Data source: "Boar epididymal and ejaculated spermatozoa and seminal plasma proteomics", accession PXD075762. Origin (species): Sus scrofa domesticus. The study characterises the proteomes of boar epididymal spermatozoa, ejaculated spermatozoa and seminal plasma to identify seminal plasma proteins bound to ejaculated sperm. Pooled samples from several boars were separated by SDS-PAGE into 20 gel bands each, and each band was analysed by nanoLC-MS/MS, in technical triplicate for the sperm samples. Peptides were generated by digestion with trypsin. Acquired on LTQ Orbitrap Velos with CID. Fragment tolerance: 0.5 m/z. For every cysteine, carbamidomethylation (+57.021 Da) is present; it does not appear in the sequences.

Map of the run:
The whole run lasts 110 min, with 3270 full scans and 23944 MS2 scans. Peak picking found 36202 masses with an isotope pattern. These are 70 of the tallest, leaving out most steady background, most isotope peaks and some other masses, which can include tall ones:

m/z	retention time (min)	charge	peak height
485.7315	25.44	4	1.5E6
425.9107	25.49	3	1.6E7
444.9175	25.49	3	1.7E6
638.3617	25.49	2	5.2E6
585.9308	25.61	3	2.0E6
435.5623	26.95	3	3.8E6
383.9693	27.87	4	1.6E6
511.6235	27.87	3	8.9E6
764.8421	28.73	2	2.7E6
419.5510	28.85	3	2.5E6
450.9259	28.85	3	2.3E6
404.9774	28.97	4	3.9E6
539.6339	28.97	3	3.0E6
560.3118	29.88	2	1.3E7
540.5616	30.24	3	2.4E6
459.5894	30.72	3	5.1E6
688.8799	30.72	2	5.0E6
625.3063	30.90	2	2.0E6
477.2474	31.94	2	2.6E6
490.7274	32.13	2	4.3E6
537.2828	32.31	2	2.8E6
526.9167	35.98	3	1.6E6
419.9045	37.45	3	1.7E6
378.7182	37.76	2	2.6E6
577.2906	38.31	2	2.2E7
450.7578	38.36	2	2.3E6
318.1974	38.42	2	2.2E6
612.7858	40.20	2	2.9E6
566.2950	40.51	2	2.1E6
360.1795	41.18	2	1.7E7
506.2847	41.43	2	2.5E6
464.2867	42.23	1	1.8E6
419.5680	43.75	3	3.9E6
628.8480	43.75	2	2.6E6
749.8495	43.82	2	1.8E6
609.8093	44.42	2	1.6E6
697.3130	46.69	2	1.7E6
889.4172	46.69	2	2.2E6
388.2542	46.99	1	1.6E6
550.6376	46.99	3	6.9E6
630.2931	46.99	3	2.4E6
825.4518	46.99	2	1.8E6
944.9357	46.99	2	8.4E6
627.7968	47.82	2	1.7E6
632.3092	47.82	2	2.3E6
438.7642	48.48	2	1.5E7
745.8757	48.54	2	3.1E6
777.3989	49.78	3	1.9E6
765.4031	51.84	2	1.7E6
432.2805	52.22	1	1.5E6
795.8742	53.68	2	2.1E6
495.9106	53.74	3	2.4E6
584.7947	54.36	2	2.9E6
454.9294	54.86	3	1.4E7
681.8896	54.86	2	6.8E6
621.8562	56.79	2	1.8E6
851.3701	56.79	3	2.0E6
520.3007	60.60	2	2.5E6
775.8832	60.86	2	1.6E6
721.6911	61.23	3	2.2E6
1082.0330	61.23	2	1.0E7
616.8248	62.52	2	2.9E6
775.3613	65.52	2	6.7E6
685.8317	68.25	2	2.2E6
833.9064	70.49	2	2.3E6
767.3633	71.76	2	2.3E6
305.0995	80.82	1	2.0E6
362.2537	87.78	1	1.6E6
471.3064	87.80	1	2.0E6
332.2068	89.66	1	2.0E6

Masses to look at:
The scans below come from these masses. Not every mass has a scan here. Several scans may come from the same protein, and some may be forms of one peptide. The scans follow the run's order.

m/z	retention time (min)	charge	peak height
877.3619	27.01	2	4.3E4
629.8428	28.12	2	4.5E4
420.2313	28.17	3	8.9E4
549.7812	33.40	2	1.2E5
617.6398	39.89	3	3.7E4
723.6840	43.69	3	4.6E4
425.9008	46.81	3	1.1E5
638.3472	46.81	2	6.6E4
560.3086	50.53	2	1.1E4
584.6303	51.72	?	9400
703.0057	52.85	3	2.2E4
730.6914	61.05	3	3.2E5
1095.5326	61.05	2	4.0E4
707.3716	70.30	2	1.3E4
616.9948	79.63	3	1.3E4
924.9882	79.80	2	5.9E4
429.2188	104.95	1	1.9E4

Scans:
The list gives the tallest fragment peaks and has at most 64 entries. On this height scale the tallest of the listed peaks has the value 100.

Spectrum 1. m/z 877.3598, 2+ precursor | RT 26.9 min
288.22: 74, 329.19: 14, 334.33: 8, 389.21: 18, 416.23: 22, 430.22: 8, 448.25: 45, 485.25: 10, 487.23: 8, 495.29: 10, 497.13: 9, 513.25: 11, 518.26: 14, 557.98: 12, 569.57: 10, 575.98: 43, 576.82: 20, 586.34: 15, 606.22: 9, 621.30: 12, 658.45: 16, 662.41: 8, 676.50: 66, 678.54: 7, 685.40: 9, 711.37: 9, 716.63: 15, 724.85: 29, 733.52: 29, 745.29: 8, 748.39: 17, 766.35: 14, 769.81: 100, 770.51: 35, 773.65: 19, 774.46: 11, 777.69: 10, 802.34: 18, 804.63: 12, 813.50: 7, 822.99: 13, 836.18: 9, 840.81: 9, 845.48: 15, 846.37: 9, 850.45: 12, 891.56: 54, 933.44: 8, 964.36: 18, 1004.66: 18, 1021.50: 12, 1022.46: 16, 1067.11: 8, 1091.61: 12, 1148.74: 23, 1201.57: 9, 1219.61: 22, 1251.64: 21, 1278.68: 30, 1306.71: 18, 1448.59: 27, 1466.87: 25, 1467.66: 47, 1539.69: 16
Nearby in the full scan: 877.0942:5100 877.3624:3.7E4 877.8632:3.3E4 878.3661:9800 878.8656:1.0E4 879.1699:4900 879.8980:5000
Leading candidate: NTPYKEGTPCASCPGD, probability 99%
Assigned peaks:
| m/z | ion |
|---|---|
| 769.81 | y14++ |
| 288.22 | y3 |
| 891.56 | b8 |
| 448.25 | y4 |
| 1278.68 | y12 |
| 733.52 | b6 |
| 1466.87 | b13 |
| 1148.74 | b10 |
| 1219.61 | b11 |
| 964.36 | y9 |
| 1306.71 | b12 |
| 748.39 | y7-H2O |
| 586.34 | b5-H2O |
| 766.35 | y7 |
| 518.26 | y5-NH3 |
| 1021.50 | y10 |
| 1201.57 | b11-H2O |
| 606.22 | y6 |
| 430.22 | y4-H2O |

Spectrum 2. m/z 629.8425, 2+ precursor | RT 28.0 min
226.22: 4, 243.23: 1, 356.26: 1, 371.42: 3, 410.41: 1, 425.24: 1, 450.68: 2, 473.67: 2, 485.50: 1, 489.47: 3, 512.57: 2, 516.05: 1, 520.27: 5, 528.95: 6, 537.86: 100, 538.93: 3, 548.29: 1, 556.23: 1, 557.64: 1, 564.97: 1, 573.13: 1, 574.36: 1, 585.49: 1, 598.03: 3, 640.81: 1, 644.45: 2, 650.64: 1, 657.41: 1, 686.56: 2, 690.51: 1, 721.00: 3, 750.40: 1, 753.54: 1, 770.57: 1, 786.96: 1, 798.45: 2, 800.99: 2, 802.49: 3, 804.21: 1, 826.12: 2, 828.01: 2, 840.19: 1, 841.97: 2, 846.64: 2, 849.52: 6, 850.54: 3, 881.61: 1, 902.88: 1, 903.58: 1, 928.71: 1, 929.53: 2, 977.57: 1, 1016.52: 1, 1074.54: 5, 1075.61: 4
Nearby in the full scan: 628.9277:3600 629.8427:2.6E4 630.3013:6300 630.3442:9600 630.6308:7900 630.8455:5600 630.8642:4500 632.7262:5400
Leading candidate: AIPQYTTISHK, probability 99%
Assigned peaks:
| m/z | ion |
|---|---|
| 537.86 | y9++ |
| 528.95 | y9-H2O++ |
| 849.52 | y7 |
| 1074.54 | y9 |
| 1075.61 | y9 iso1 |
| 371.42 | y3 |
| 850.54 | y7 iso1 |
| 489.47 | y8++ |
| 686.56 | y6 |

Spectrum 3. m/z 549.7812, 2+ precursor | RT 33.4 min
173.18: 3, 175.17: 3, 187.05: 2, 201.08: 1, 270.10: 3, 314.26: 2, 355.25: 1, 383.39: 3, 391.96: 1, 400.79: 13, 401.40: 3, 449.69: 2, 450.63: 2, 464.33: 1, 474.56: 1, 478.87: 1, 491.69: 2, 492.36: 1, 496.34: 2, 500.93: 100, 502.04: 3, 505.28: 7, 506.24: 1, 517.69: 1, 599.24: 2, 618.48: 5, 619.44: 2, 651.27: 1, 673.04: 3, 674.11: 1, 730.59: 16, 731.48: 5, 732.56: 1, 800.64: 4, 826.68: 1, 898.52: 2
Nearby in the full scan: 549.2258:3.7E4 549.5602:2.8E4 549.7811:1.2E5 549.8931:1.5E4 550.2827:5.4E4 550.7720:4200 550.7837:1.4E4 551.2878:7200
Leading candidate: SLVHGNVCGR, probability 15%; else CEPGGPRLGR, probability 10%
Another sequence also explains some of the peaks.
Assigned peaks (first sequence):
| m/z | ion |
|---|---|
| 173.18 | a2 |
| 175.17 | y1 |

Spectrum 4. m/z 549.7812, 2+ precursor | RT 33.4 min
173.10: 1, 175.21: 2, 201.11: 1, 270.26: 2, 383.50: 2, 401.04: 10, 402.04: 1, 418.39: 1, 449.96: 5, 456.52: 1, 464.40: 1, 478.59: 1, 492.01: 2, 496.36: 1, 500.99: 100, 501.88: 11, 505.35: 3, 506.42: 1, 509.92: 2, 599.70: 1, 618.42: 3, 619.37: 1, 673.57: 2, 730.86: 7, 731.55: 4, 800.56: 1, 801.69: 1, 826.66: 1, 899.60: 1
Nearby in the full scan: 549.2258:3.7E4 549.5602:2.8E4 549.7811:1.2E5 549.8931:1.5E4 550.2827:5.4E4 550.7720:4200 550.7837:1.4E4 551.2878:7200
Leading candidate: none found

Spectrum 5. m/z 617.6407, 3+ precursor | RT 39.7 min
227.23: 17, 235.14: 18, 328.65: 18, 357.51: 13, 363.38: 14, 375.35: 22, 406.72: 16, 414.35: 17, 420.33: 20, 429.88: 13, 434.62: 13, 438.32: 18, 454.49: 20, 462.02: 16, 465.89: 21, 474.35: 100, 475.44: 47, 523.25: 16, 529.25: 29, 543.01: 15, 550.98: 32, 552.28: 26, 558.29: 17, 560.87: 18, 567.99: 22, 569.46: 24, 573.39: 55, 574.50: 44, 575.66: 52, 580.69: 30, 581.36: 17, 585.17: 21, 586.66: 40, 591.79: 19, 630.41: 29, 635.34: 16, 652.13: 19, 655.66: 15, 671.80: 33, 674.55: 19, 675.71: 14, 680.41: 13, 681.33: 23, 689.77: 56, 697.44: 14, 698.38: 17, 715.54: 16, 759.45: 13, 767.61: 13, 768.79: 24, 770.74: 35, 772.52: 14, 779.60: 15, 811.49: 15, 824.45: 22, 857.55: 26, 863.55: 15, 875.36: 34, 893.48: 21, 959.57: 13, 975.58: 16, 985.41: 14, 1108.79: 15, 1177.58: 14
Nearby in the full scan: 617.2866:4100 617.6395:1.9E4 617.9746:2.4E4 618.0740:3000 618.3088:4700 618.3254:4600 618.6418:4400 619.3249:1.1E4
Leading candidate: LYHSDVCTSNTVVSLR, probability 99%
Assigned peaks:
| m/z | ion |
|---|---|
| 474.35 | y4 |
| 689.77 | b12++ |
| 573.39 | y5 |
| 875.36 | b7 |
| 375.35 | y3 |
| 674.55 | y6 |
| 438.32 | y8++ or b7++ |
| 414.35 | b3 |
| 523.25 | b9-H2O++ |
| 1177.58 | b10 |
| 959.57 | y9-NH3 |
| 680.41 | b12-H2O++ |

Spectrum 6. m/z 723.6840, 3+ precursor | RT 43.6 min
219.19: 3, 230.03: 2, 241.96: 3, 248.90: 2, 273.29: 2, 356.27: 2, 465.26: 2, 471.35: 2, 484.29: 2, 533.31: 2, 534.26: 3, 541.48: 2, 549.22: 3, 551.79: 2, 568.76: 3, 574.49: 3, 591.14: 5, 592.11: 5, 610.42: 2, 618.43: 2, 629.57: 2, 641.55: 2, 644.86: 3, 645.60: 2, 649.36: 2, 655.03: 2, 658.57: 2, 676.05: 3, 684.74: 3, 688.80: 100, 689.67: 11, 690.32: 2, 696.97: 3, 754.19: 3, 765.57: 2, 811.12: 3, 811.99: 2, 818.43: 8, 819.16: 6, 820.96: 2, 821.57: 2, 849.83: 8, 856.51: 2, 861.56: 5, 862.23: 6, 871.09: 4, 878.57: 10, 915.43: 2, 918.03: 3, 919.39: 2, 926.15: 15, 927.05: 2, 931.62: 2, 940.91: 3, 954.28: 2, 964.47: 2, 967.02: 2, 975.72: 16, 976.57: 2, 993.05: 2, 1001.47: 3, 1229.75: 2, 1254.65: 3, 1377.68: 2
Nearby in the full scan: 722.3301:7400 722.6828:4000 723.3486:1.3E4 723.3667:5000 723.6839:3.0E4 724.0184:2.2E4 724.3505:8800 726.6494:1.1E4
Leading candidate: AFVESGAQVVICDKDESTGR at M+1, probability 80%; else AFVESGAQ(deam)VVICDKDESTGR, probability 10%
Either deamidation, or the instrument picked a heavier isotope.
Assigned peaks (first sequence):
| m/z | ion |
|---|---|
| 688.80 | b13++ |
| 975.72 | y18++ |
| 926.15 | y17++ |
| 591.14 | b6 |
| 549.22 | y5 |
| 219.19 | b2 |
| 534.26 | b5 |

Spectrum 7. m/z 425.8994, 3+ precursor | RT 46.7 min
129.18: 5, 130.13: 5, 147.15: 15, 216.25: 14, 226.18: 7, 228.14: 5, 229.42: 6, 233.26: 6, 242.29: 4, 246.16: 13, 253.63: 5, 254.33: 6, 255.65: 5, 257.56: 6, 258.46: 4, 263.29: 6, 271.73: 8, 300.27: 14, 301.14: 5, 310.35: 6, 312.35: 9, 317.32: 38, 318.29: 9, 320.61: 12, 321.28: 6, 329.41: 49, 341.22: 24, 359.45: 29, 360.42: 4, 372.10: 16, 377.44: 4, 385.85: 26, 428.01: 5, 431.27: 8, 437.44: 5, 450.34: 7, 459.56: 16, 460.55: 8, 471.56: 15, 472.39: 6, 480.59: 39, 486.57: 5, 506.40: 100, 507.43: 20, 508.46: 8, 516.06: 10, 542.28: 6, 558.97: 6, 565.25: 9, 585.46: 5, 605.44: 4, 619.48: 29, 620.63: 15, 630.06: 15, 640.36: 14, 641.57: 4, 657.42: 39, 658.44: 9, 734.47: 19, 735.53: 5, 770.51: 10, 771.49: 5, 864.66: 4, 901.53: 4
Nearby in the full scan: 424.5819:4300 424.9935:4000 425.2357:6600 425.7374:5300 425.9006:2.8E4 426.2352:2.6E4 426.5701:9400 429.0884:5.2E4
Leading candidate: CRPQDLFLVK, probability 99%
Assigned peaks:
| m/z | ion |
|---|---|
| 506.40 | y4 |
| 329.41 | b5++ |
| 657.42 | b5 |
| 480.59 | y8++ |
| 317.32 | b2 |
| 619.48 | y5 |
| 359.45 | y3 |
| 385.85 | b6++ |
| 341.22 | y3-H2O |
| 507.43 | y4 iso1 |
| 734.47 | y6 |
| 459.56 | b7++ |
| 471.56 | y8-H2O++ |
| 620.63 | y5 iso1 |
| 147.15 | y1 |
| 300.27 | b2-NH3 |
| 246.16 | y2 |
| 770.51 | b6 |
| 516.06 | b8++ |
| 658.44 | b5 iso1 |
| 565.25 | b9++ |
| 271.73 | b4++ |
| 310.35 | y5++ |
| 542.28 | b4 |
| 735.53 | y6 iso1 |
| 129.18 | y1-H2O |
| 771.49 | b6 iso1 |
| 360.42 | y3 iso1 |

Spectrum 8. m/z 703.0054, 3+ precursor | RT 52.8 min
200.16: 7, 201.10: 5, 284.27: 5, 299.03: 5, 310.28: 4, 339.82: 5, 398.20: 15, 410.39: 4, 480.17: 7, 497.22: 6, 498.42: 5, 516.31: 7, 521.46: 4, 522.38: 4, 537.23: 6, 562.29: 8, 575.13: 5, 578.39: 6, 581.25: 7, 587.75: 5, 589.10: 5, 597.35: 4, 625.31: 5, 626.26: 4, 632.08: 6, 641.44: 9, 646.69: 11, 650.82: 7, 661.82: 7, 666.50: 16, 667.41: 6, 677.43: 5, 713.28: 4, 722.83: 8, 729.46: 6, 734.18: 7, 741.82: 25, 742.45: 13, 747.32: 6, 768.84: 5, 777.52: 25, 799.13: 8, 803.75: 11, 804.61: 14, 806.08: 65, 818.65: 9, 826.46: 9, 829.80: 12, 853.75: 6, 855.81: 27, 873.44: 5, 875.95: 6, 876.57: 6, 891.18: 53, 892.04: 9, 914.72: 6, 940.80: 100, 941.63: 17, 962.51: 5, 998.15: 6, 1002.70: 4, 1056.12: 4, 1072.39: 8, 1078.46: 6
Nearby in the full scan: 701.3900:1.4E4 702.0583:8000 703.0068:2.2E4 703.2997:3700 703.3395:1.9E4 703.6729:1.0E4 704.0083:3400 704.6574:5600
Leading candidate: NIVAVGAGFCDGLHYGNNTK, probability 90%
Assigned peaks:
| m/z | ion |
|---|---|
| 940.80 | y18++ |
| 806.08 | y15++ |
| 891.18 | y17++ |
| 855.81 | y16++ |
| 741.82 | y13++ |
| 777.52 | y14++ |
| 398.20 | b4 |
| 200.16 | a2 |
| 581.25 | b12++ |
| 497.22 | b5 |
| 873.44 | b17++ |
| 625.31 | b7 |
| 713.28 | y12++ |

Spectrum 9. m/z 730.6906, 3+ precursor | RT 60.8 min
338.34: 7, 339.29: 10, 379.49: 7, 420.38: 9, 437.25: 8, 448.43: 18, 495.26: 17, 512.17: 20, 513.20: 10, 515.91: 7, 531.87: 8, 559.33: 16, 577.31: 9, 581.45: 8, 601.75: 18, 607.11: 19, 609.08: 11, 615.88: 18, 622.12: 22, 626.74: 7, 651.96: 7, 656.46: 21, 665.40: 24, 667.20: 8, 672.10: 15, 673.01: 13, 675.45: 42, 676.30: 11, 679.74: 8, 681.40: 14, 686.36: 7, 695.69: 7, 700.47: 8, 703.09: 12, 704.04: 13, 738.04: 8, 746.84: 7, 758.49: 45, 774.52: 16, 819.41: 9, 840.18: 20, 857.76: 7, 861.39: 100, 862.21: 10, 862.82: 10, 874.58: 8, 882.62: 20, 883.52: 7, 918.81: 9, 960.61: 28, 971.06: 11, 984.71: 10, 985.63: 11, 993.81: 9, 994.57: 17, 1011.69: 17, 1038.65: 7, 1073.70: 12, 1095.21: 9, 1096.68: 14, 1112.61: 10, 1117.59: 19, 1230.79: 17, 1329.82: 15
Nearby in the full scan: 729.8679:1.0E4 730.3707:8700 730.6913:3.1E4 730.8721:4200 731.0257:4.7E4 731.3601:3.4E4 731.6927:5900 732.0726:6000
Leading candidate: SSSAVVGHYTQLVWYSSYR, probability 99%
Assigned peaks:
| m/z | ion |
|---|---|
| 861.39 | y6 |
| 758.49 | b14++ |
| 675.45 | y5 |
| 960.61 | y7 |
| 665.40 | b13++ |
| 656.46 | b13-H2O++ |
| 512.17 | y4 |
| 840.18 | b15++ |
| 607.11 | b12-H2O++ |
| 1117.59 | b11 |
| 615.88 | b12++ |
| 601.75 | y9++ |
| 495.26 | b10++ or y4-NH3 |
| 1230.79 | b12 |
| 559.33 | b11++ |
| 1329.82 | b13 |
| 1073.70 | y8 |
| 676.30 | y5 iso1 |
| 862.21 | y6 iso1 |
| 874.58 | b16-H2O++ |
| 651.96 | y10++ |
| 338.34 | y2 |

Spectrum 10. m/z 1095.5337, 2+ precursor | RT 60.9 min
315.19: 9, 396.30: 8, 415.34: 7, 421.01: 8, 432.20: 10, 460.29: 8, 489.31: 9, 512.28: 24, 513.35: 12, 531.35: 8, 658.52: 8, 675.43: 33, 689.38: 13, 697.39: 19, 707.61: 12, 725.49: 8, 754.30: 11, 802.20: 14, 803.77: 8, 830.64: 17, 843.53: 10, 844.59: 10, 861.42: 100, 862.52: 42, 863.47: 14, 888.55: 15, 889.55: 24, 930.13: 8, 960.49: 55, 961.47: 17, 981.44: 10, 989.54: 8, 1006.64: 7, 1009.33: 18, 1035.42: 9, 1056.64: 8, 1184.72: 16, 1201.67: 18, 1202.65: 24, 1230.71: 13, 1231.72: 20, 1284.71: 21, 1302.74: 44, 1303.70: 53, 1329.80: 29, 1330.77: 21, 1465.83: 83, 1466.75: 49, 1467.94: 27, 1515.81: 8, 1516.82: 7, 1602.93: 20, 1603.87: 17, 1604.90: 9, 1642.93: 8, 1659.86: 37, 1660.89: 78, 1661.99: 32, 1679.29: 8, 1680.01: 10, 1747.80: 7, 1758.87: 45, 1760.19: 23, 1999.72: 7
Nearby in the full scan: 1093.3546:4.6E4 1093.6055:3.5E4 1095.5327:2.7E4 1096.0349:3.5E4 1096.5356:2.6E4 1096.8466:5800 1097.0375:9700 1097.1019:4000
The same neutral mass as scan 9, in a different charge state and at about the same time. Recurring here: scan 9's b12, b13, y4, y5, y6 and y7.
Leading candidate: SSSAVVGHYTQLVWYSSYR, probability 99%
Assigned peaks:
| m/z | ion |
|---|---|
| 861.42 | y6 |
| 1465.83 | y11 |
| 1660.89 | b15-H2O |
| 960.49 | y7 |
| 1466.75 | y11 iso1 |
| 1758.87 | y14 |
| 1302.74 | y10 |
| 862.52 | y6 iso1 |
| 1659.86 | y13 |
| 675.43 | y5 |
| 1661.99 | b15-H2O iso1 |
| 1329.80 | b13 |
| 1202.65 | a12 |
| 512.28 | y4 |
| 1284.71 | y10-H2O |
| 1330.77 | b13 iso1 |
| 1602.93 | y12 |
| 697.39 | a8 |
| 1201.67 | y9 |
| 961.47 | y7 iso1 |
| 1603.87 | y12 iso1 |
| 830.64 | y13++ |
| 1184.72 | y9-NH3 |
| 888.55 | b9 |
| 802.20 | y12++ |
| 1230.71 | b12 |
| 843.53 | y6-H2O |
| 432.20 | b5 |
| 315.19 | b4-H2O |
| 531.35 | b6 |
| 725.49 | b8 |
| 1056.64 | y8-NH3 |
| 989.54 | b10 |
| 1642.93 | y13-NH3 |
| 1515.81 | b14 |
| 1747.80 | b16-H2O |
| 1516.82 | b14 iso1 |
| 415.34 | b5-NH3 |

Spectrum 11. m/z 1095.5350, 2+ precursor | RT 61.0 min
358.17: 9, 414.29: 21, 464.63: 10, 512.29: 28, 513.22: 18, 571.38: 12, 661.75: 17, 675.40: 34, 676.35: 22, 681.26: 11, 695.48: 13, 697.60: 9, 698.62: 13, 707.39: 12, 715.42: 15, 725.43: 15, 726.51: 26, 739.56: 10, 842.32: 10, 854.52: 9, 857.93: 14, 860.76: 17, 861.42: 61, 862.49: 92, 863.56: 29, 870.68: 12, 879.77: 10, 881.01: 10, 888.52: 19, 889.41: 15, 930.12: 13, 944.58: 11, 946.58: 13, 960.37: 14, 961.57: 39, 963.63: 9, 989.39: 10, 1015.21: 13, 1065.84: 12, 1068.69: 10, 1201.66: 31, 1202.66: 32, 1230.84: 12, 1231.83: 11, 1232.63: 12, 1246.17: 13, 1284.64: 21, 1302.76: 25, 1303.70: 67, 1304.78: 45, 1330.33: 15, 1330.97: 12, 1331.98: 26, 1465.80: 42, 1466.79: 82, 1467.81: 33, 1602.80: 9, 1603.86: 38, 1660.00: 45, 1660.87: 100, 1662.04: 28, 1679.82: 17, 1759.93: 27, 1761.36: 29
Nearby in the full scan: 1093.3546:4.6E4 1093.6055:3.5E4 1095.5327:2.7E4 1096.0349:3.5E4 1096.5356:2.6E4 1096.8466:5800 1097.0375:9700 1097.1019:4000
The same precursor as scan 10 and at about the same time. The peaks in common include that scan's y4, y5, y6, y9, y10, y11, y12 and y13.
Leading candidate: SSSAVVGHYTQLVWYSSYR, probability 99%
Assigned peaks:
| m/z | ion |
|---|---|
| 1660.87 | b15-H2O |
| 861.42 | y6 |
| 1660.00 | y13 |
| 1465.80 | y11 |
| 675.40 | y5 |
| 1201.66 | y9 |
| 1662.04 | b15-H2O iso1 |
| 512.29 | y4 |
| 1302.76 | y10 |
| 414.29 | b5-H2O |
| 888.52 | b9 |
| 725.43 | b8 |
| 571.38 | b7-NH3 |
| 707.39 | b8-H2O |
| 1602.80 | y12 |

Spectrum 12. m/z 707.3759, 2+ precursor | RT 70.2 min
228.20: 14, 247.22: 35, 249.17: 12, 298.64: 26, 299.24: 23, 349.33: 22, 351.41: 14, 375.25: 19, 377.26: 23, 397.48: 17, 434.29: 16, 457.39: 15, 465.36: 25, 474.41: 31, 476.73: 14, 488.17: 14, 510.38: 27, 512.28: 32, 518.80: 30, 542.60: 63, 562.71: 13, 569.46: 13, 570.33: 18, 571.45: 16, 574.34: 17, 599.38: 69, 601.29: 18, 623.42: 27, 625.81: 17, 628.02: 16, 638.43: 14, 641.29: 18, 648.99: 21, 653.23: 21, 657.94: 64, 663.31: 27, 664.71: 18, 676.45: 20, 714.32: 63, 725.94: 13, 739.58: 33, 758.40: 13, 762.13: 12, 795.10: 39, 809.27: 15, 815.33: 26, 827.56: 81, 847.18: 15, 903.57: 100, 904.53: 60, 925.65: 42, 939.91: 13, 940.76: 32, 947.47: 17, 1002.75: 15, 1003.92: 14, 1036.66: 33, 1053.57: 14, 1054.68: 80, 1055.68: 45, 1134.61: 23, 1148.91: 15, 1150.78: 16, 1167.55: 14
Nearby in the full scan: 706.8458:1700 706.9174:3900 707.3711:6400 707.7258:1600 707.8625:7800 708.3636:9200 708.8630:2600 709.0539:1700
Leading candidate: VFINLLDSYSSR, probability 90%
Assigned peaks:
| m/z | ion |
|---|---|
| 827.56 | y7 |
| 1054.68 | y9 |
| 599.38 | y5 |
| 657.94 | y11++ |
| 714.32 | y6 |
| 1055.68 | y9 iso1 |
| 247.22 | b2 |
| 512.28 | y4 |
| 940.76 | y8 |
| 474.41 | b4 |
| 1134.61 | b10-H2O |
| 349.33 | y3 |
| 570.33 | b5-NH3 |
| 457.39 | b4-NH3 |
| 1167.55 | y10 |
| 569.46 | b5-H2O |

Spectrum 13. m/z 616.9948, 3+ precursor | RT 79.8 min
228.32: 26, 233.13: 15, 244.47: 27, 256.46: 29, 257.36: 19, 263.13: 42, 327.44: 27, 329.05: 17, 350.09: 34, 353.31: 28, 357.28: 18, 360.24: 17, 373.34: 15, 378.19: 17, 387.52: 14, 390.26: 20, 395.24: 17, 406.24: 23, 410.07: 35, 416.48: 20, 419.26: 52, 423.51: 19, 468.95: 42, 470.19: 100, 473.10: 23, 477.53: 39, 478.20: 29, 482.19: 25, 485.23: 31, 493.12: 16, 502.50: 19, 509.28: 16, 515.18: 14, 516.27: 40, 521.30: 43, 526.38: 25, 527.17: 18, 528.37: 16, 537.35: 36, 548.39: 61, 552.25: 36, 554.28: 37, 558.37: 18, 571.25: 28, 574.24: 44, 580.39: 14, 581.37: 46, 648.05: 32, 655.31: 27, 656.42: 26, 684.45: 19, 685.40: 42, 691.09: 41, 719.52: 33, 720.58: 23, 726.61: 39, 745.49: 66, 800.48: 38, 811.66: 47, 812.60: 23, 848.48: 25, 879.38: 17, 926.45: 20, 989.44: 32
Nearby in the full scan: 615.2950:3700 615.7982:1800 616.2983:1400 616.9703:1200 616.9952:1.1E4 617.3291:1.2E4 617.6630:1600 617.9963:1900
Leading candidate: (ac)-AAAAAAGPGASLSPDELLPK, probability 90%
Assigned peaks:
| m/z | ion |
|---|---|
| 470.19 | y4 |
| 468.95 | b6 |
| 691.09 | y14++ |
| 726.61 | y15++ |
| 406.24 | y7++ |
| 357.28 | y3 |

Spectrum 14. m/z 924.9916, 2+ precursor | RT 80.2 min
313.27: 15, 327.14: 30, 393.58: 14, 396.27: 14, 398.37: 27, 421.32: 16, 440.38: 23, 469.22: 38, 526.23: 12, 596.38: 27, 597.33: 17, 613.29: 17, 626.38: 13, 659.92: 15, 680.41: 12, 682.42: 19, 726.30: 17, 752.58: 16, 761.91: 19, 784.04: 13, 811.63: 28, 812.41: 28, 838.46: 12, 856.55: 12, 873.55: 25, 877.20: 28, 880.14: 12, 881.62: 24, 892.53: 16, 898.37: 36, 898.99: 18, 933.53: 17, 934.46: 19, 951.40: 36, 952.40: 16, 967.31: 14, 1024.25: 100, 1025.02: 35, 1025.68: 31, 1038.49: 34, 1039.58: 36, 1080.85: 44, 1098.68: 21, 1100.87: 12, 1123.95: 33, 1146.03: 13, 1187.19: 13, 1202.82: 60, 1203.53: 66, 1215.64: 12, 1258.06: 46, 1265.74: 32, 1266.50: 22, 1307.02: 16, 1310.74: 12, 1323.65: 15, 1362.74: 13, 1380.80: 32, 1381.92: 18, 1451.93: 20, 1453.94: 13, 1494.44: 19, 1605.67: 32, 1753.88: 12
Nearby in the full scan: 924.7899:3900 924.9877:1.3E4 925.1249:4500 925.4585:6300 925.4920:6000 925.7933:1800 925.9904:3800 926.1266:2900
Leading candidate: (ac)-AAAAAAGPGASLSPDELLPK, probability 99%
Assigned peaks:
| m/z | ion |
|---|---|
| 469.22 | b6 |
| 951.40 | b12 |
| 898.37 | y8 |
| 1038.49 | b13 |
| 1605.67 | b18 |
| 1380.80 | y14 |
| 327.14 | b4 |
| 811.63 | y7 |
| 398.37 | b5 |
| 1098.68 | y10 |
| 1451.93 | y15 |
| 761.91 | y16++ |
| 1381.92 | y14 iso1 |
| 933.53 | b12-H2O |
| 726.30 | y15++ |
| 952.40 | b12 iso1 |
| 1323.65 | y13 |
| 1362.74 | y14-H2O |
| 680.41 | b9 |
| 526.23 | b7 |
| 838.46 | b11 |

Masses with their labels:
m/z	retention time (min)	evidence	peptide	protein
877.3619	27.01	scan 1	NTPYKEGTPCASCPGD	CRISP2
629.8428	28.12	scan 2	AIPQYTTISHK	ATP6V1E2
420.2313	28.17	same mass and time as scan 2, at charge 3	AIPQYTTISHK	ATP6V1E2
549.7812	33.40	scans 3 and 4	SLVHGNVCGR (only a guess)	-
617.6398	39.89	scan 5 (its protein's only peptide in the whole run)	LYHSDVCTSNTVVSLR	TMPRSS2 (rests on one peptide)
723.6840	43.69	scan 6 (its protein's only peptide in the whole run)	AFVESGAQVVICDKDESTGR at M+1 (uncertain)	BCAT2 (rests on one peptide)
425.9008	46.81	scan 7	CRPQDLFLVK	ATP6V1E2
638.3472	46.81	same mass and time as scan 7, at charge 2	CRPQDLFLVK	ATP6V1E2
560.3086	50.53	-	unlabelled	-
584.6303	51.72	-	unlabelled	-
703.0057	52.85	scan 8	NIVAVGAGFCDGLHYGNNTK	Glycerol-3-phosphate dehydrogenase [NAD(+)] (A0A8D0YWL6)
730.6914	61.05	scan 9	SSSAVVGHYTQLVWYSSYR	CRISP2
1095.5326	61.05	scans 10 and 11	SSSAVVGHYTQLVWYSSYR	CRISP2
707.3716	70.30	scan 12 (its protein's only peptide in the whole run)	VFINLLDSYSSR	AK7 (rests on one peptide)
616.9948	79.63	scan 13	(ac)-AAAAAAGPGASLSPDELLPK	TOMM22
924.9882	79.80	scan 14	(ac)-AAAAAAGPGASLSPDELLPK	TOMM22
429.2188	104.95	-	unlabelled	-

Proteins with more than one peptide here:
- Scans 1, 9, 10 and 11: 2 peptides of Cysteine-rich secretory protein 2 (CRISP2, F1RPZ6). These scans cover residues 130-148 and 181-196 of its 244 residues.
- Scans 2 and 7: 2 peptides of ATPase H+ transporting V1 subunit E2 (ATP6V1E2, A0A4X1SHU1). These scans cover residues 211-220 and 226-236 of its 301 residues.